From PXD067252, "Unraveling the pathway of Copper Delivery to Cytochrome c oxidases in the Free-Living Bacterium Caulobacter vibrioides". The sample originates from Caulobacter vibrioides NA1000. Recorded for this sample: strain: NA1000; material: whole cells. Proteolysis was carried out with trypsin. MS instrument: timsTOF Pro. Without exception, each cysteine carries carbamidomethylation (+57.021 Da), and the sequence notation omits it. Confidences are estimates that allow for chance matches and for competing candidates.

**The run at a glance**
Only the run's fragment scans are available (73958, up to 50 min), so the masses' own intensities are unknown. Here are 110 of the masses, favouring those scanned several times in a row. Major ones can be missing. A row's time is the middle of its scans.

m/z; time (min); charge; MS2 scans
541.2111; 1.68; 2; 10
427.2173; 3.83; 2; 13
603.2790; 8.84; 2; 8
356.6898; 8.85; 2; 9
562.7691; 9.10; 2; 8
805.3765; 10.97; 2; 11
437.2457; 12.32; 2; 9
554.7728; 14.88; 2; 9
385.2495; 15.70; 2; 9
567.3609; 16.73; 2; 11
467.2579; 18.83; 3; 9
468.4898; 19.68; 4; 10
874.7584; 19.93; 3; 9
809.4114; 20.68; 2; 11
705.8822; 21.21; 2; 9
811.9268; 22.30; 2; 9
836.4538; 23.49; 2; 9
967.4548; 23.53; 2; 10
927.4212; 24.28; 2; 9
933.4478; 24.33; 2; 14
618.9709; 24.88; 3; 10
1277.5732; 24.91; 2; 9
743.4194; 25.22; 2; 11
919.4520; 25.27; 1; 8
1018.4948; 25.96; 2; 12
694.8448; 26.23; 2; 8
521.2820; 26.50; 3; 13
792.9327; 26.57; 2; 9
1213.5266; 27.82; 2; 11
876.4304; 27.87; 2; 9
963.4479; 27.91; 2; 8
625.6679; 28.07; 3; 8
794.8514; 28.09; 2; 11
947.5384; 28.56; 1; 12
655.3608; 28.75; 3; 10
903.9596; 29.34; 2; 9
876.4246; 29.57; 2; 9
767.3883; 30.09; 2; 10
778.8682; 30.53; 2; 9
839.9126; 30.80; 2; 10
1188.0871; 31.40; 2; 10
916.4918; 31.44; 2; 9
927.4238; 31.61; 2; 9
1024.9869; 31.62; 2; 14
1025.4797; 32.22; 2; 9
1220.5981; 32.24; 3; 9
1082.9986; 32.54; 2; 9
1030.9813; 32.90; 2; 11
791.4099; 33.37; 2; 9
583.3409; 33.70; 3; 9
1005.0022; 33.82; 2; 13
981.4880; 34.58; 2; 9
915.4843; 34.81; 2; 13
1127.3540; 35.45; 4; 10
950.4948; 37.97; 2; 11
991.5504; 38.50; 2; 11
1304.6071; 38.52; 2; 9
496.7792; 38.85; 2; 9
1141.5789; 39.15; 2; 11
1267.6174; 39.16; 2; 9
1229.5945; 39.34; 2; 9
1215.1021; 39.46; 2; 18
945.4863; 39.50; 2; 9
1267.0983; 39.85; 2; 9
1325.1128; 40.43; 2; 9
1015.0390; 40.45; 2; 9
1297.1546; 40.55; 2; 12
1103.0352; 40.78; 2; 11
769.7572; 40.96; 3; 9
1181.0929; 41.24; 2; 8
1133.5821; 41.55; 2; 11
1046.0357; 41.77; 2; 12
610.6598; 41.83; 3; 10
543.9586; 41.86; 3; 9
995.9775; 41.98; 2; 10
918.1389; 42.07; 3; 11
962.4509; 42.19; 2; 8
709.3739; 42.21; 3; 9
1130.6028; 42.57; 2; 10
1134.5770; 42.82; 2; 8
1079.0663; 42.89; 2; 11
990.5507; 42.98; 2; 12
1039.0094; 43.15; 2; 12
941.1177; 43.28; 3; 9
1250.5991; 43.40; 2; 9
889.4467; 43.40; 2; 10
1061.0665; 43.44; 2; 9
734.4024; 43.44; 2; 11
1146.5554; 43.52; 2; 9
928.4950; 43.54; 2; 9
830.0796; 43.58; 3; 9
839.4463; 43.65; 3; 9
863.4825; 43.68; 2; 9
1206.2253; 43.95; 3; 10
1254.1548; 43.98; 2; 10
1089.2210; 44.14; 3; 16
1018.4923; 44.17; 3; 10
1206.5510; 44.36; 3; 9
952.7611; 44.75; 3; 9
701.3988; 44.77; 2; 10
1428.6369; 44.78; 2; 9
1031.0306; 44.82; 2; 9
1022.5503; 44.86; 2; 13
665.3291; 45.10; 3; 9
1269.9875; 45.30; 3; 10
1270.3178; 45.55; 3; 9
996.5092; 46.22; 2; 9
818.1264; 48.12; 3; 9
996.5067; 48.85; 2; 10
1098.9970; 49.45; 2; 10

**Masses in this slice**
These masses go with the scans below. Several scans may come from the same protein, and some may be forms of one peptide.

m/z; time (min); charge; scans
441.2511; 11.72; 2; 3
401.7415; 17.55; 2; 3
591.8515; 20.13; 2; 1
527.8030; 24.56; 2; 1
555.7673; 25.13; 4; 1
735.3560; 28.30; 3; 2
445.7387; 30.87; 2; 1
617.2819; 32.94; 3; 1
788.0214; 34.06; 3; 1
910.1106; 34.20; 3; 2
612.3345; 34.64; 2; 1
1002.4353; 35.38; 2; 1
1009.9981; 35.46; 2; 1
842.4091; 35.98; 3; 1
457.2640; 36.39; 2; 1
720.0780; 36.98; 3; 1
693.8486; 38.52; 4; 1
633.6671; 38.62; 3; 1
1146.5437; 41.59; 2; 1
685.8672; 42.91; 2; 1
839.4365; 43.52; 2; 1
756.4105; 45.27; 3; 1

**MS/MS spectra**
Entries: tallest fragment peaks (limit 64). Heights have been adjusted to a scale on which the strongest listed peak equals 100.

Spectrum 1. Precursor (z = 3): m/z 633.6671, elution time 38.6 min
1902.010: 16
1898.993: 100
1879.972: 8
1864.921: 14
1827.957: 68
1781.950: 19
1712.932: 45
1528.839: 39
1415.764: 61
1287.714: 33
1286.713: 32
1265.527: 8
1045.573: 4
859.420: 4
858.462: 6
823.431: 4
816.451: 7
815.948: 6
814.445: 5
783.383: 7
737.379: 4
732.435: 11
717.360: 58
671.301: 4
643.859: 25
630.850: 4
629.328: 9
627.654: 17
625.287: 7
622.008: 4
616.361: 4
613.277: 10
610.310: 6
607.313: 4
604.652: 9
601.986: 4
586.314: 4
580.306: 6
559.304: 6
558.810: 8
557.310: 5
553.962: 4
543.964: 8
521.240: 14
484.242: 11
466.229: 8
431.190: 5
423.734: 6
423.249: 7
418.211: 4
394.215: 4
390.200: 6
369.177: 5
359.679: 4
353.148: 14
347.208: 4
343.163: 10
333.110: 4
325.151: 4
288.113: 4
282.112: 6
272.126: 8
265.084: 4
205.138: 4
Leading candidate: ADTT(-h2o)LEGLASLKPVMGEGK, 0.55; ADT(-h2o)TLEGLASLKPVMGEGK, 0.25; AD(-h2o)TTLEGLASLKPVMGEGK, 0.10
The doubt is over which residue is modified.
Protein: acetyl-CoA C-acyltransferase (CCNA_03575, A0A0H3CFB3)
Peak assignments (first sequence):
  390.200 y4
  521.240 y5
  717.360 y7
  1045.573 y10
  558.810 y11^2+
  1286.713 y13
  643.859 y13^2+
  1415.764 y14
  1528.839 y15
  1712.932 y17
  1827.957 y18
  484.242 b5
  613.277 b6
  783.383 b8
  353.148 b4-H2O
  466.229 b5-H2O
  1898.993 parent
  1287.714 y13 M+1

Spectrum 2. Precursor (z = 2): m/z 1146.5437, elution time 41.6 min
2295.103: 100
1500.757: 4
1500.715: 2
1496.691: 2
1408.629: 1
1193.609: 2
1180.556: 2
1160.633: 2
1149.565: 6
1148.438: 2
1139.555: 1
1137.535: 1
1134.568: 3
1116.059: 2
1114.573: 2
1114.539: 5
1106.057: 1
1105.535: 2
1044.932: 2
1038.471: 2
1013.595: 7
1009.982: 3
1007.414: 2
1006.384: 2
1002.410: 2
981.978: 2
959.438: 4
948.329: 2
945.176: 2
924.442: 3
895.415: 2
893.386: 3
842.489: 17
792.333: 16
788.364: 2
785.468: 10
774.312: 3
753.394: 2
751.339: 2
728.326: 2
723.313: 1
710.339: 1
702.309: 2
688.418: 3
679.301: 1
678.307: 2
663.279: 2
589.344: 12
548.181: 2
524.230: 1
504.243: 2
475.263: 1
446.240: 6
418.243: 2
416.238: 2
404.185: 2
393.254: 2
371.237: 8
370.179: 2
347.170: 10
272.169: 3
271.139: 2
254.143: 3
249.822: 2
Leading candidate: GFAVAGCEPDEM(ox)GIGPVFAVPR, 0.99
Protein: acetyl-CoA C-acyltransferase (CCNA_03575, A0A0H3CFB3)
Peak assignments:
  272.169 y2
  371.237 y3
  589.344 y5
  688.418 y6
  785.468 y7
  842.489 y8
  1500.757 y14
  895.415 y16^2+
  959.438 y18^2+
  446.240 b5
  663.279 b7
  792.333 b8
  774.312 b8-H2O
  418.243 a5
  1114.539 parent-CH4SO^2+
  1137.535 parent-H2O^2+

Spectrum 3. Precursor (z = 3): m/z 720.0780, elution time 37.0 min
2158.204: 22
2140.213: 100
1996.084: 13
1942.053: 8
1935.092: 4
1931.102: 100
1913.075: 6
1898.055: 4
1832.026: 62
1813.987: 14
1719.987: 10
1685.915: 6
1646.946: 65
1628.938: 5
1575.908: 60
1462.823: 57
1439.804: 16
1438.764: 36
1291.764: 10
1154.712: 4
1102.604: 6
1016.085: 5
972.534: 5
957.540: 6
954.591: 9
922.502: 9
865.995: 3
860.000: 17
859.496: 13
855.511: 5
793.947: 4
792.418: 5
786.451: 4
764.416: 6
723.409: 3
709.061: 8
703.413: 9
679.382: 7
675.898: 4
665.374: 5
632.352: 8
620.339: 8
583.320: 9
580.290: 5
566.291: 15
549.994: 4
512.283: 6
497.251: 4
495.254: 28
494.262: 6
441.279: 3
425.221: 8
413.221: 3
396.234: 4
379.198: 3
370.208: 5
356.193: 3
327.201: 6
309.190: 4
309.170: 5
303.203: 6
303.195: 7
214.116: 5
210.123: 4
Leading candidate: QVVNAALGGGHSIVRPWLGVK, 0.99
Protein: DegP/HtrA-family serine protease (CCNA_01341, A0A0H3C696)
Peak assignments:
  303.203 y3
  855.511 y7
  954.591 y8
  1154.712 y10
  1291.764 y11
  703.413 y13^2+
  1462.823 y14
  1575.908 y15
  1646.946 y16
  859.496 y17^2+
  1832.026 y18
  1931.102 y19
  327.201 b3
  512.283 b5
  583.320 b6
  1913.075 b19
  723.409 y14-NH3^2+
  1628.938 y16-H2O
  957.540 y19-NH3^2+
  210.123 b2-H2O
  309.190 b3-H2O
  495.254 b5-NH3
  566.291 b6-NH3
  679.382 b7-NH3
  494.262 b11-NH3^2+
  356.193 int. VNAA
  370.208 int. NAAL
  860.000 y17^2+ M+1

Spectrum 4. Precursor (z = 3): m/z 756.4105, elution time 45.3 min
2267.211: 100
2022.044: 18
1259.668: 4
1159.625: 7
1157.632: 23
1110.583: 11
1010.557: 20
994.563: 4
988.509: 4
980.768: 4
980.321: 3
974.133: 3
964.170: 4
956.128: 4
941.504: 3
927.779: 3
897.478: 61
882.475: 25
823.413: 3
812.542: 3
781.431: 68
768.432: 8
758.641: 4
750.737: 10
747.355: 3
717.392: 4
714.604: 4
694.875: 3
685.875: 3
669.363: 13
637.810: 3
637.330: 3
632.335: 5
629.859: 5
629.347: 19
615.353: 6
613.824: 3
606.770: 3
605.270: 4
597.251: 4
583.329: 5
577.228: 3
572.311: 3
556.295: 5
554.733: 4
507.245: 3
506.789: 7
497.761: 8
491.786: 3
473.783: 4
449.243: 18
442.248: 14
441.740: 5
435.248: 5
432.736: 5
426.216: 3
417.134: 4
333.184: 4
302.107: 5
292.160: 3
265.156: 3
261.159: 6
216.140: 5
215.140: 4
Leading candidate: QRGDLVVELFVETPTHLSAR, 0.98
Protein: Chaperone protein DnaJ (dnaJ, P22305)
Peak assignments:
  333.184 y3
  583.329 y5
  781.431 y7
  882.475 y8
  441.740 y8^2+
  1110.583 y10
  685.875 y12^2+
  669.363 b6
  768.432 b7
  897.478 b8
  449.243 b8^2+
  1010.557 b9
  1157.632 b10
  2022.044 b18
  432.736 y8-H2O^2+
  750.737 parent-NH3^3+
  2267.211 parent
  261.159 int. LF

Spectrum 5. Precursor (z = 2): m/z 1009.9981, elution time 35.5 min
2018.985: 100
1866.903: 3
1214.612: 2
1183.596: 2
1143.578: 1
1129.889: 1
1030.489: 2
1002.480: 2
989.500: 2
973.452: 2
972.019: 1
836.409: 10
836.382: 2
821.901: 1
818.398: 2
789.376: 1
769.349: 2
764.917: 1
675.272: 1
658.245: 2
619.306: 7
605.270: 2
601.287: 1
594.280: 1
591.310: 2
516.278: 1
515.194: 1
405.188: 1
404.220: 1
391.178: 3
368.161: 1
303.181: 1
Leading candidate: YNVNGGSIAIGHPFGMTGAR, 0.90
Protein: acetyl-CoA C-acyltransferase (CCNA_03575, A0A0H3CFB3)
Peak assignments:
  303.181 y3
  404.220 y4
  836.409 y8
  973.452 y9
  1030.489 y10
  1143.578 y11
  1214.612 y12
  821.901 y17^2+
  605.270 b6
  989.500 b10
  1183.596 b12
  818.398 y8-H2O
  675.272 b7-NH3
  2018.985 parent

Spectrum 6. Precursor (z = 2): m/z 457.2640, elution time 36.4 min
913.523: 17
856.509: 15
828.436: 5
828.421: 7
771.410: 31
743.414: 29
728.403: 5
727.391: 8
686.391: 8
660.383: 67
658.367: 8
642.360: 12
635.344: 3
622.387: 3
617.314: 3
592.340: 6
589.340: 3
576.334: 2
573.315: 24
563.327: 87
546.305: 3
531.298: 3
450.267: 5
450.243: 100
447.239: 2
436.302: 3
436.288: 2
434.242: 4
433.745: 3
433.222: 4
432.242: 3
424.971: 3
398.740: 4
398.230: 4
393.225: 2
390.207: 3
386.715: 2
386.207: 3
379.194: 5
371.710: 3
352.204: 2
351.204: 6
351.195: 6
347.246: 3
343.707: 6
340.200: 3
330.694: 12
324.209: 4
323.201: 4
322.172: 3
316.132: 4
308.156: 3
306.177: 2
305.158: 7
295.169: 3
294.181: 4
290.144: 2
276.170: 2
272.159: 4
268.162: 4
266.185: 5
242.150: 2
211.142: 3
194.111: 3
Leading candidate: GLT(-h2o)PLGAFR, 0.90
Protein: acetyl-CoA C-acyltransferase (CCNA_03575, A0A0H3CFB3)
Peak assignments:
  393.225 y3
  450.243 y4
  563.327 y5
  660.383 y6
  330.694 y6^2+
  743.414 y7
  856.509 y8
  351.204 b4
  592.340 b7
  305.158 y2-NH3
  433.222 y4-NH3
  546.305 y5-NH3
  913.523 parent
  211.142 int. PL
  242.150 int. LGA
  276.170 int. LT(-h2o)P-H2O
  294.181 int. LT(-h2o)P

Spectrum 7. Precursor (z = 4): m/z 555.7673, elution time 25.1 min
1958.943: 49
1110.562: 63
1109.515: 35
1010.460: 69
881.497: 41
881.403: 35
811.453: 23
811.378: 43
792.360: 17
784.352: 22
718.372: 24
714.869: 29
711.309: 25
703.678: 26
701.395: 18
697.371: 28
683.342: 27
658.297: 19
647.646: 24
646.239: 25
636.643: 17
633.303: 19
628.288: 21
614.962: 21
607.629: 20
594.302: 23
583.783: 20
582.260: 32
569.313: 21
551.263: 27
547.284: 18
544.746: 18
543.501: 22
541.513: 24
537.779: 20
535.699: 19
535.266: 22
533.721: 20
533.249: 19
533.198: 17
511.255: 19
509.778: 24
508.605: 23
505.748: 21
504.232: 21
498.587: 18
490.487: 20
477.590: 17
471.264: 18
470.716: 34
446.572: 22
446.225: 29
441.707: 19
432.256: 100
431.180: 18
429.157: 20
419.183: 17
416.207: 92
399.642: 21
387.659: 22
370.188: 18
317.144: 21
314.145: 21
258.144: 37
Leading candidate: GGFNNTHGAAM(ox)AGHAIQHAVSR, 0.90
Protein: acetyl-CoA C-acyltransferase (CCNA_03575, A0A0H3CFB3)
Peak assignments:
  432.256 y4
  569.313 y5
  697.371 y6
  881.497 y8
  509.778 y9^2+
  718.372 y14^2+
  490.487 y19^4+
  541.513 y21^4+
  1958.943 b20
  551.263 parent-H2O^4+

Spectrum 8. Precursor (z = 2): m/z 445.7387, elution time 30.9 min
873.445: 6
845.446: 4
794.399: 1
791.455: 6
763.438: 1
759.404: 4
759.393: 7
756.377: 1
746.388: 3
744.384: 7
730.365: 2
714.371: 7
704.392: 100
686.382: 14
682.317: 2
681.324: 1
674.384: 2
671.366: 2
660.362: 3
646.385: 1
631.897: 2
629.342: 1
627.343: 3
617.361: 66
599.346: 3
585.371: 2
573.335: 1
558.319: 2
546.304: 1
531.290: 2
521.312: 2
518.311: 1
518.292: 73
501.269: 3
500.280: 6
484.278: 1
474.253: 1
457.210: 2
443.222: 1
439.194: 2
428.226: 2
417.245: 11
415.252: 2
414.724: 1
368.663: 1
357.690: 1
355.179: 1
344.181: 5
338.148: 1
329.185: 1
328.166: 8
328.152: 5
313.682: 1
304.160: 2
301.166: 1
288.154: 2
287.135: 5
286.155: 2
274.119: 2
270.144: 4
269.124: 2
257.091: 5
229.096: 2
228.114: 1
Leading candidate: WSVTIER, 0.99
Protein: DegP/HtrA-family serine protease (CCNA_01341, A0A0H3C696)
Peak assignments:
  304.160 y2
  417.245 y3
  518.292 y4
  617.361 y5
  704.392 y6
  274.119 b2
  287.135 y2-NH3
  500.280 y4-H2O
  501.269 y4-NH3
  599.346 y5-H2O
  686.382 y6-H2O
  355.179 b3-H2O
  270.144 int. SVT-H2O
  288.154 int. SVT
  344.181 int. TIE

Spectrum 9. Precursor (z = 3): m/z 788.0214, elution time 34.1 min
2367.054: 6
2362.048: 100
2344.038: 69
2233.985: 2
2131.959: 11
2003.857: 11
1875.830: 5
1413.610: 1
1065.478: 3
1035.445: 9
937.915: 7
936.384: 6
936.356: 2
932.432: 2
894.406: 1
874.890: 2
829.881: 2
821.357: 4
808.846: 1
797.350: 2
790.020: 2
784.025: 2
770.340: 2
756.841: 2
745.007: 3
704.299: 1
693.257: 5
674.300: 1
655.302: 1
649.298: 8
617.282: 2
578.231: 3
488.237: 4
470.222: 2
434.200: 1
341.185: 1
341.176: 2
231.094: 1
Leading candidate: ETKEESFVDYVVDKDECNR, 0.99
Protein: acetyl-CoA C-acyltransferase (CCNA_03575, A0A0H3CFB3)
Peak assignments:
  578.231 y4
  693.257 y5
  821.357 y6
  936.384 y7
  1035.445 y8
  649.298 y10^2+
  829.881 y13^2+
  937.915 y15^2+
  2003.857 y16
  2131.959 y17
  745.007 y18^3+
  231.094 b2
  488.237 b4
  617.282 b5
  704.299 b6
  1065.478 b9
  341.185 b3-H2O
  470.222 b4-H2O
  932.432 b8-H2O
  655.302 b11-H2O^2+
  2362.048 parent

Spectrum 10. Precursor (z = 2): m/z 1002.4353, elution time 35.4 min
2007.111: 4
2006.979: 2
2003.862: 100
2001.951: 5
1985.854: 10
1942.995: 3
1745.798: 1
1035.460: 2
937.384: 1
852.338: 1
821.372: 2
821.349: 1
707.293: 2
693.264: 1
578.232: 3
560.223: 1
Relative to scan 9, the neutral mass is about 358.19 Da lighter. Recurring here: that scan's y4, y5, y6 and y8. Moved by the same mass: that scan's b9 to 707.293 (b6 here).
Leading candidate: EESFVDYVVDKDECNR, 0.90
Protein: acetyl-CoA C-acyltransferase (CCNA_03575, A0A0H3CFB3)
Peak assignments:
  578.232 y4
  693.264 y5
  821.349 y6
  1035.460 y8
  1745.798 y14
  707.293 b6
  560.223 y4-H2O
  821.372 y13-NH3^2+
  852.338 b7-H2O
  2003.862 parent

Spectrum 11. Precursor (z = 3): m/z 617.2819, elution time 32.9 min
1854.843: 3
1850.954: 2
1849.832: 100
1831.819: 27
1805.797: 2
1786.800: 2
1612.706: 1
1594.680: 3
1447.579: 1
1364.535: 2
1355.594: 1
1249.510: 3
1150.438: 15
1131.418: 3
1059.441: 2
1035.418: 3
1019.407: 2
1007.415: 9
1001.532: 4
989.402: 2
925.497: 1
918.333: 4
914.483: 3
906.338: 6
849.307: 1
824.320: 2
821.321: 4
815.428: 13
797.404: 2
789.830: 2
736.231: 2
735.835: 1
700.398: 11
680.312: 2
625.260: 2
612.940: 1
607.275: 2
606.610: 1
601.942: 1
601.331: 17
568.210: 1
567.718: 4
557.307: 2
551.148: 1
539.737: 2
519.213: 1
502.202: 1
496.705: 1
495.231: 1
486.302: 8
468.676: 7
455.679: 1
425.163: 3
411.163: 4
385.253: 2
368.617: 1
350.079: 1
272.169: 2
Leading candidate: ATGEGPFDEMVDLGAGAGR, 0.55
Protein: ArsR family/SAM-dependent transcriptional regulator (CCNA_02225, A0A0H3C9V6), if the peptide is right
Peak assignments:
  601.331 y7
  815.428 y9
  1035.418 b10
  1249.510 b12
  1007.415 a10
  1849.832 parent

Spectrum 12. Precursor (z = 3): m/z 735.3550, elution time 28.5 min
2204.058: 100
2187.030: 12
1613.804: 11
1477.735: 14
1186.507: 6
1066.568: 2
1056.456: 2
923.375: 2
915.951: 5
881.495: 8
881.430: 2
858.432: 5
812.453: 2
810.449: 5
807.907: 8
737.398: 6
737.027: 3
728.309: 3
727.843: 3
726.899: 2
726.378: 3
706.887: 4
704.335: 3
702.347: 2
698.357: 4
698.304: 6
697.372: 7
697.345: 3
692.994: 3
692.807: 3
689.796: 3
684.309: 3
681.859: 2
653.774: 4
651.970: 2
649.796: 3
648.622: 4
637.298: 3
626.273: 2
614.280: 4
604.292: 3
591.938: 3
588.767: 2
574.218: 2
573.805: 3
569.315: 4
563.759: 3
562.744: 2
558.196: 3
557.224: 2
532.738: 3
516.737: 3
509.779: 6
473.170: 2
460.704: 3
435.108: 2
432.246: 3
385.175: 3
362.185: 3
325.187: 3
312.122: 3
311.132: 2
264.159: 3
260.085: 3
Relative to scan 7, this peptide measures about 16.00 Da lighter. Recurring here: that scan's y5, y6, y8 and y9^2+.
Leading candidate: GGFNNTHGAAMAGHAIQHAVSR, 0.90
Protein: acetyl-CoA C-acyltransferase (CCNA_03575, A0A0H3CFB3)
Peak assignments:
  569.315 y5
  697.372 y6
  810.449 y7
  881.495 y8
  509.779 y9^2+
  573.805 y11^2+
  1613.804 y16
  697.345 y20^3+
  728.309 b7
  1186.507 b13
  432.246 y8-H2O^2+
  574.218 b6-NH3
  653.774 b14-NH3^2+
  2204.058 parent

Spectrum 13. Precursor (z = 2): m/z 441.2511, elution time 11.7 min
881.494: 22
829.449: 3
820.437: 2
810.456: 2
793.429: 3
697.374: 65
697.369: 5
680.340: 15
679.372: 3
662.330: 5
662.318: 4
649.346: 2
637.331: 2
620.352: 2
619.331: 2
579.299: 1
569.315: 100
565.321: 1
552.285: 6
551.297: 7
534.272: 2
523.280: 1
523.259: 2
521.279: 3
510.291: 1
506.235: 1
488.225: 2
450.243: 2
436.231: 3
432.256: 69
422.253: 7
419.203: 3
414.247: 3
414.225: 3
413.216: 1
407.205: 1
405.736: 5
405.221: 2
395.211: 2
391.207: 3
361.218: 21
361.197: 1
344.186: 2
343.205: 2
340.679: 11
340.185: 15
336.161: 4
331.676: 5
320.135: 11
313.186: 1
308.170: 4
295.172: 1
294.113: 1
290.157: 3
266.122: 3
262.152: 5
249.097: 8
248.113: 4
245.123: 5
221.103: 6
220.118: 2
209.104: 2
Compared with scan 12, this peptide measures about 1322.56 Da lighter. Shared peaks include scan 12's y5, y6 and y7.
Leading candidate: AIQHAVSR, 0.99
Protein: acetyl-CoA C-acyltransferase (CCNA_03575, A0A0H3CFB3)
Peak assignments:
  262.152 y2
  361.218 y3
  432.256 y4
  569.315 y5
  697.374 y6
  810.456 y7
  405.736 y7^2+
  313.186 b3
  450.243 b4
  521.279 b5
  620.352 b6
  245.123 y2-NH3
  343.205 y3-H2O
  414.247 y4-H2O
  552.285 y5-NH3
  680.340 y6-NH3
  340.185 y6-H2O^2+
  340.679 y6-NH3^2+
  793.429 y7-NH3
  295.172 b3-H2O
  422.253 a4
  881.494 parent
  209.104 int. HA
  266.122 int. QH
  308.170 int. HAV
  436.231 int. QHAV

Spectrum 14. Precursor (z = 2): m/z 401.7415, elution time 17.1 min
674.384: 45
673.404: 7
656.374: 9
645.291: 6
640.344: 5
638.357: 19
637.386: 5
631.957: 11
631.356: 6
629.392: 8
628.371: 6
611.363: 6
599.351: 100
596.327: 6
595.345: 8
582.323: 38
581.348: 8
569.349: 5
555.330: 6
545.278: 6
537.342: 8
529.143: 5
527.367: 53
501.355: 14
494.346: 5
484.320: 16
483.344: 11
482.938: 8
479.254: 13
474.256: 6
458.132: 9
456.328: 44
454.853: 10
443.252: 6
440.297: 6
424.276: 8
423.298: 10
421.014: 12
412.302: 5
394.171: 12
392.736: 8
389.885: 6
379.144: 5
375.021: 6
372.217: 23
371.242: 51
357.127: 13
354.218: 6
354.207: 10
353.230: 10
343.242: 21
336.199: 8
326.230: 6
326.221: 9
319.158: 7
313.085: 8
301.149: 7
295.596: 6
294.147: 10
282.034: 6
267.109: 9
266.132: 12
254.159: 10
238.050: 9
Leading candidate: RLTIDGK, 0.80
Protein: Aminopeptidase N (CCNA_02281, A0A0H3C9F4), if the peptide is right
Peak assignments:
  319.158 y3
  371.242 b3
  484.320 b4
  599.351 b5
  656.374 b6
  301.149 y3-H2O
  628.371 y6-H2O
  353.230 b3-H2O
  354.218 b3-NH3
  581.348 b5-H2O
  582.323 b5-NH3
  638.357 b6-H2O
  343.242 a3
  456.328 a4
  392.736 parent-H2O^2+
  443.252 int. LTID

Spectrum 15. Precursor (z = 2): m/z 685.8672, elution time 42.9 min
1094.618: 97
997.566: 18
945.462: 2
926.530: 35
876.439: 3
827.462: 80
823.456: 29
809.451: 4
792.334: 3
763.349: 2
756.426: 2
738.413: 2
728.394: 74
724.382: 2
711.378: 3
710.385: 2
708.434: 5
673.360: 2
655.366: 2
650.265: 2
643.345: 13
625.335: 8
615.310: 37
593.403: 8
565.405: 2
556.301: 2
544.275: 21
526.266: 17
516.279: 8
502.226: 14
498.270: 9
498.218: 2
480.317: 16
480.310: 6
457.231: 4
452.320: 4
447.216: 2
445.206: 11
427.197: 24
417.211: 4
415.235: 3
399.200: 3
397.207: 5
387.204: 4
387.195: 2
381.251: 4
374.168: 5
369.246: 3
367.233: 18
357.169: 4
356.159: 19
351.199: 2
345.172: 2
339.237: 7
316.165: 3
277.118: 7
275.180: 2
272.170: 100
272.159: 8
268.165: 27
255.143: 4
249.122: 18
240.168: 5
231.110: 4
Leading candidate: EFPAVVLLDDPR, 0.99
Protein: DegP/HtrA-family serine protease (CCNA_01341, A0A0H3C696)
Peak assignments:
  272.170 y2
  387.195 y3
  502.226 y4
  615.310 y5
  728.394 y6
  827.462 y7
  926.530 y8
  997.566 y9
  1094.618 y10
  277.118 b2
  374.168 b3
  445.206 b4
  544.275 b5
  643.345 b6
  756.426 b7
  255.143 y2-NH3
  710.385 y6-H2O
  809.451 y7-H2O
  356.159 b3-H2O
  427.197 b4-H2O
  526.266 b5-H2O
  625.335 b6-H2O
  738.413 b7-H2O
  249.122 a2
  417.211 a4
  516.279 a5
  268.165 int. PAV
  316.165 int. FPA
  367.233 int. PAVV
  415.235 int. FPAV
  457.231 int. LLDD
  480.317 int. PAVVL
  593.403 int. PAVVLL

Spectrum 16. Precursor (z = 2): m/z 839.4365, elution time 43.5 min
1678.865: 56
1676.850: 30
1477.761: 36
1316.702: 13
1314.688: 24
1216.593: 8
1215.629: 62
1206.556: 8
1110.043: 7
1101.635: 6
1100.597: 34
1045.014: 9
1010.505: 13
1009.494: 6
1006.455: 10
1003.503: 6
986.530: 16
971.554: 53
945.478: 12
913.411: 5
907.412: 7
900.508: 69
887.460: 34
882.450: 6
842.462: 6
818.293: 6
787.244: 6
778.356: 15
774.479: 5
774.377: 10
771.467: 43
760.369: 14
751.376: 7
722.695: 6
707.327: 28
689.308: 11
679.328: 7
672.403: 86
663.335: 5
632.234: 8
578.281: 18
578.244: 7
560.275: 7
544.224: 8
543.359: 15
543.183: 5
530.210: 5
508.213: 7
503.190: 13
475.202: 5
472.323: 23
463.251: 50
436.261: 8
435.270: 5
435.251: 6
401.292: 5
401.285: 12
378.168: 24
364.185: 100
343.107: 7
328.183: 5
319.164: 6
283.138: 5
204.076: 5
Leading candidate: SLYVDEAEVEAAILR, 0.99
Protein: ArsR family/SAM-dependent transcriptional regulator (CCNA_02225, A0A0H3C9V6)
Peak assignments:
  401.285 y3
  472.323 y4
  543.359 y5
  672.403 y6
  771.467 y7
  900.508 y8
  971.554 y9
  1100.597 y10
  1215.629 y11
  1314.688 y12
  1477.761 y13
  364.185 b3
  463.251 b4
  578.281 b5
  707.327 b6
  778.356 b7
  907.412 b8
  1006.455 b9
  1206.556 b11
  560.275 b5-H2O
  689.308 b6-H2O
  679.328 a6
  378.168 int. YVD

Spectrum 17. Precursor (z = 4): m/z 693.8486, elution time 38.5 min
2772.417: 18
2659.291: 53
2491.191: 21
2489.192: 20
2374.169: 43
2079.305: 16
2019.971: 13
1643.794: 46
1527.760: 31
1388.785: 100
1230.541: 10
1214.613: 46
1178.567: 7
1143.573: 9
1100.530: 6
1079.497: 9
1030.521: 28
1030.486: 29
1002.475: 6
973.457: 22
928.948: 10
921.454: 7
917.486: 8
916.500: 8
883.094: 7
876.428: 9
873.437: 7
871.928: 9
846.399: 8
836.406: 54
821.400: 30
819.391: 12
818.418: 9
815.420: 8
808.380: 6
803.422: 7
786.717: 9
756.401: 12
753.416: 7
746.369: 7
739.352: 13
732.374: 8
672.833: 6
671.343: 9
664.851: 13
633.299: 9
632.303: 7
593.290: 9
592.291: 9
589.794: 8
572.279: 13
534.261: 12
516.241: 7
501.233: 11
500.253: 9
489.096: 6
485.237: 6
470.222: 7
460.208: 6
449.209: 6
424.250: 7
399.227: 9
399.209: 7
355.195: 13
Compared with scan 5, the neutral mass is about 753.38 Da heavier. Recurring here: scan 5's y8, y9, y10, y11 and y12.
Leading candidate: LGIDPEKYNVN(deam)GGSIAIGHPFGMTGAR, 0.85
Protein: acetyl-CoA C-acyltransferase (CCNA_03575, A0A0H3CFB3)
Peak assignments:
  592.291 y6
  739.352 y7
  836.406 y8
  973.457 y9
  1030.486 y10
  1143.573 y11
  572.279 y11^2+
  1214.613 y12
  1643.794 y17
  871.928 y18^2+
  928.948 y19^2+
  2019.971 y20
  2374.169 y23
  2489.192 y24
  2659.291 y26
  399.227 b4
  753.416 b7
  1030.521 b9
  815.420 b16^2+
  819.391 y8-NH3
  1178.567 y23-H2O^2+
  355.195 int. PEK
  470.222 int. DPEK
  632.303 int. PEKYN

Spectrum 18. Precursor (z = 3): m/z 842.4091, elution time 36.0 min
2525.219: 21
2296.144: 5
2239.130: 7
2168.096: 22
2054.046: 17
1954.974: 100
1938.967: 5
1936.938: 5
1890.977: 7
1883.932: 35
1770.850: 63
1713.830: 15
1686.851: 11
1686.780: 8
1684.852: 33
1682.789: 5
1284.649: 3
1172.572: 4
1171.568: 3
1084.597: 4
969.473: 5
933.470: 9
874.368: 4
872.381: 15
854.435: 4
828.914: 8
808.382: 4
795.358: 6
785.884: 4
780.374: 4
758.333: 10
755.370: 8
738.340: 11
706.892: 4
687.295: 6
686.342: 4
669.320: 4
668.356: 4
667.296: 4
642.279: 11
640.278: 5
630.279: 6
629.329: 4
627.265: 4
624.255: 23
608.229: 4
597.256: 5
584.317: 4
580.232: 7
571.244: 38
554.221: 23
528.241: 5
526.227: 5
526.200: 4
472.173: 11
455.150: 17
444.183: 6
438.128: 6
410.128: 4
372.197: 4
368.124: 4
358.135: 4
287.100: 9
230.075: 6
Leading candidate: NDGANVAIGGGVESISLVNAGGHM(ox)NR, 0.99
Protein: acetyl-CoA C-acyltransferase (CCNA_03575, A0A0H3CFB3)
Peak assignments:
  630.279 y5
  687.295 y6
  758.333 y7
  872.381 y8
  1171.568 y11
  1284.649 y12
  686.342 y13^2+
  828.914 y16^2+
  1713.830 y17
  1770.850 y18
  1883.932 y19
  1954.974 y20
  2054.046 y21
  2168.096 y22
  2239.130 y23
  2296.144 y24
  230.075 b2
  287.100 b3
  358.135 b4
  472.173 b5
  571.244 b6
  642.279 b7
  755.370 b8
  372.197 y3-CH4SO
  808.382 y8-CH4SO
  933.470 y19-H2O^2+
  1890.977 y20-CH4SO
  1936.938 y20-H2O
  969.473 y20-NH3^2+
  455.150 b5-NH3
  554.221 b6-NH3
  738.340 b8-NH3
  795.358 b9-NH3
  444.183 a5
  2525.219 parent
  1172.572 y11 M+1

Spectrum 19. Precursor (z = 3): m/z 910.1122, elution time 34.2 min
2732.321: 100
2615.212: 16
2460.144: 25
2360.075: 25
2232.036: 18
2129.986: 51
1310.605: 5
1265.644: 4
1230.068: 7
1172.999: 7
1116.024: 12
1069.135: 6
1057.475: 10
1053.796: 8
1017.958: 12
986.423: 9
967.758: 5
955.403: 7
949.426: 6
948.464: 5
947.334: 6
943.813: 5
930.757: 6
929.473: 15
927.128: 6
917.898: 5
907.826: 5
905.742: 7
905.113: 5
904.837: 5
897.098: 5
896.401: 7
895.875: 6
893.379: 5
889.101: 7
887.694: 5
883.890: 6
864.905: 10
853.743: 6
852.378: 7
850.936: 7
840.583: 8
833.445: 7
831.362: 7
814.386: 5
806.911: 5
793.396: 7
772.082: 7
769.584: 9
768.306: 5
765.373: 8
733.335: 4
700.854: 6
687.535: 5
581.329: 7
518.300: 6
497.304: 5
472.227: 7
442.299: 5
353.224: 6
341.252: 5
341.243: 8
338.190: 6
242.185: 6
Leading candidate: IGVVETPHLGMEHQTINAYGNEYR, 0.90
Protein: Aminopeptidase N (CCNA_02281, A0A0H3C9F4)
Peak assignments:
  986.423 y8
  733.335 y12^2+
  2129.986 y18
  1116.024 y19^2+
  2360.075 y20
  1230.068 y21^2+
  2615.212 y23
  833.445 b8
  700.854 b13^2+
  1310.605 y11-H2O
  581.329 b6-H2O
  242.185 a3

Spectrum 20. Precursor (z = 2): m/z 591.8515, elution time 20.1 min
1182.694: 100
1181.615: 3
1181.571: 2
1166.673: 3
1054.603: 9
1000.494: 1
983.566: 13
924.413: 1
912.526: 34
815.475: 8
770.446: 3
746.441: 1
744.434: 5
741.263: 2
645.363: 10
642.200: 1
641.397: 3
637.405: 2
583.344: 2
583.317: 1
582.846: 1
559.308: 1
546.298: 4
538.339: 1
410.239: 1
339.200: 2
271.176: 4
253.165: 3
Leading candidate: KAAPAVVNVASR, 0.99
Protein: DegP/HtrA-family serine protease (CCNA_01341, A0A0H3C696)
Peak assignments:
  546.298 y5
  645.363 y6
  744.434 y7
  815.475 y8
  912.526 y9
  983.566 y10
  1054.603 y11
  271.176 b3
  538.339 b6
  637.405 b7
  253.165 b3-H2O
  582.846 parent-H2O^2+
  583.344 parent-NH3^2+
  1182.694 parent
  339.200 int. APAV

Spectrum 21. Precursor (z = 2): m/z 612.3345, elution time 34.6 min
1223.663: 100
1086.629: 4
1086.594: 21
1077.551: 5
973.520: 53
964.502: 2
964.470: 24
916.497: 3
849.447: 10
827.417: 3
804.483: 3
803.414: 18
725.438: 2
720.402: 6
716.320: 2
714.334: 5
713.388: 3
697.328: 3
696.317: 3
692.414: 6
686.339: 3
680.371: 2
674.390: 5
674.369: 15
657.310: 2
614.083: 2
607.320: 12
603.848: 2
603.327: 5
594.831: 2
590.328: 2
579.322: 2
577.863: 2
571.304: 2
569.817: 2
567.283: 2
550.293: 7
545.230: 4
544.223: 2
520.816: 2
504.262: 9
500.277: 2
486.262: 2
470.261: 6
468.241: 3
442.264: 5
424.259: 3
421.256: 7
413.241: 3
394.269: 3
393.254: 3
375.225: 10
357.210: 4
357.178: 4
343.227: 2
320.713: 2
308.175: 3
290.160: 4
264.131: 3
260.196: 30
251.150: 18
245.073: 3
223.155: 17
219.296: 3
Leading candidate: HIGLEGIEDLK, 0.99
Protein: Cystathionine beta-lyase (CCNA_01491, A0A0H3C825)
Peak assignments:
  260.196 y2
  375.225 y3
  504.262 y4
  674.369 y6
  803.414 y7
  916.497 y8
  973.520 y9
  1086.594 y10
  251.150 b2
  308.175 b3
  421.256 b4
  550.293 b5
  607.320 b6
  720.402 b7
  849.447 b8
  964.470 b9
  1077.551 b10
  357.210 y3-H2O
  486.262 y4-H2O
  290.160 b3-H2O
  223.155 a2
  579.322 a6
  603.327 parent-H2O^2+
  1223.663 parent
  357.178 int. GLEG
  413.241 int. IGLE

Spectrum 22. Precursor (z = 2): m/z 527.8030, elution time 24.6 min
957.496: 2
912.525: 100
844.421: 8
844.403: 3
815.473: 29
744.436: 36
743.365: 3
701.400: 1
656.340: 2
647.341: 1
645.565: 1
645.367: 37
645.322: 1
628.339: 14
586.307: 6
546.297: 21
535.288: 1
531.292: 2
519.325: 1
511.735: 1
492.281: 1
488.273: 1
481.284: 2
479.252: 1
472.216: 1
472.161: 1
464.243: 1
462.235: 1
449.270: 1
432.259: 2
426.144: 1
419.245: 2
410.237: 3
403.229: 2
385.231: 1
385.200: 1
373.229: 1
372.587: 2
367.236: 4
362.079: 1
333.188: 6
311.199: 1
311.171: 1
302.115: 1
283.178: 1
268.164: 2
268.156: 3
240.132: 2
Relative to scan 20, this peptide measures about 128.10 Da lighter. Recurring here: that scan's y5, y6, y7, y8 and y9. Shifted by that mass: scan 20's b6 to 410.237 (b5 here).
Leading candidate: AAPAVVNVASR, 0.99
Protein: DegP/HtrA-family serine protease (CCNA_01341, A0A0H3C696)
Peak assignments:
  333.188 y3
  432.259 y4
  546.297 y5
  645.367 y6
  744.436 y7
  815.473 y8
  912.525 y9
  492.281 y10^2+
  240.132 b3
  311.171 b4
  410.237 b5
  628.339 y6-NH3
  283.178 a4
  268.164 int. PAV
  367.236 int. PAVV

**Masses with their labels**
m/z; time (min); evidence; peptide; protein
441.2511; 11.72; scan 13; AIQHAVSR; acetyl-CoA C-acyltransferase (A0A0H3CFB3)
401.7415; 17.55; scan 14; RLTIDGK (uncertain); Aminopeptidase N (A0A0H3C9F4), if the peptide is right
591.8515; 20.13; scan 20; KAAPAVVNVASR; DegP/HtrA-family serine protease (A0A0H3C696)
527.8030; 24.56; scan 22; AAPAVVNVASR; DegP/HtrA-family serine protease (A0A0H3C696)
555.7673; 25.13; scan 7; GGFNNTHGAAM(ox)AGHAIQHAVSR; acetyl-CoA C-acyltransferase (A0A0H3CFB3)
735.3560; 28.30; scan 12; GGFNNTHGAAMAGHAIQHAVSR; acetyl-CoA C-acyltransferase (A0A0H3CFB3)
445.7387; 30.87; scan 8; WSVTIER; DegP/HtrA-family serine protease (A0A0H3C696)
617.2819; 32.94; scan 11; ATGEGPFDEMVDLGAGAGR (uncertain); ArsR family/SAM-dependent transcriptional regulator (A0A0H3C9V6), if the peptide is right
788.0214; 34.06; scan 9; ETKEESFVDYVVDKDECNR; acetyl-CoA C-acyltransferase (A0A0H3CFB3)
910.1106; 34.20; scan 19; IGVVETPHLGMEHQTINAYGNEYR; Aminopeptidase N (A0A0H3C9F4)
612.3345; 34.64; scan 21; HIGLEGIEDLK; Cystathionine beta-lyase (A0A0H3C825)
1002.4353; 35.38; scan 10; EESFVDYVVDKDECNR; acetyl-CoA C-acyltransferase (A0A0H3CFB3)
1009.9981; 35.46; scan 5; YNVNGGSIAIGHPFGMTGAR; acetyl-CoA C-acyltransferase (A0A0H3CFB3)
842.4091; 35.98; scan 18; NDGANVAIGGGVESISLVNAGGHM(ox)NR; acetyl-CoA C-acyltransferase (A0A0H3CFB3)
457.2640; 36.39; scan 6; GLT(-h2o)PLGAFR; acetyl-CoA C-acyltransferase (A0A0H3CFB3)
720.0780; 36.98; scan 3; QVVNAALGGGHSIVRPWLGVK; DegP/HtrA-family serine protease (A0A0H3C696)
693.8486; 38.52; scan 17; LGIDPEKYNVN(deam)GGSIAIGHPFGMTGAR; acetyl-CoA C-acyltransferase (A0A0H3CFB3)
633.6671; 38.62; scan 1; ADTT(-h2o)LEGLASLKPVMGEGK (site uncertain); acetyl-CoA C-acyltransferase (A0A0H3CFB3)
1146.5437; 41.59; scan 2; GFAVAGCEPDEM(ox)GIGPVFAVPR; acetyl-CoA C-acyltransferase (A0A0H3CFB3)
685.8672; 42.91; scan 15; EFPAVVLLDDPR; DegP/HtrA-family serine protease (A0A0H3C696)
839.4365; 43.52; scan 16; SLYVDEAEVEAAILR; ArsR family/SAM-dependent transcriptional regulator (A0A0H3C9V6)
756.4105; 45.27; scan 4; QRGDLVVELFVETPTHLSAR; dnaJ

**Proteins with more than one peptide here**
- Scans 1, 2, 5, 6, 7, 9, 10, 12, 13, 17 and 18: 10 peptides of acetyl-CoA C-acyltransferase (CCNA_03575, A0A0H3CFB3). These scans cover residues 20-41, 106-131, 205-242, 271-301 and 333-359 of its 395 residues.
- Scans 3, 8, 15, 20 and 22: 5 peptides of DegP/HtrA-family serine protease (CCNA_01341, A0A0H3C696). These scans cover residues 59-70, 132-143, 260-280 and 457-463 of its 472 residues.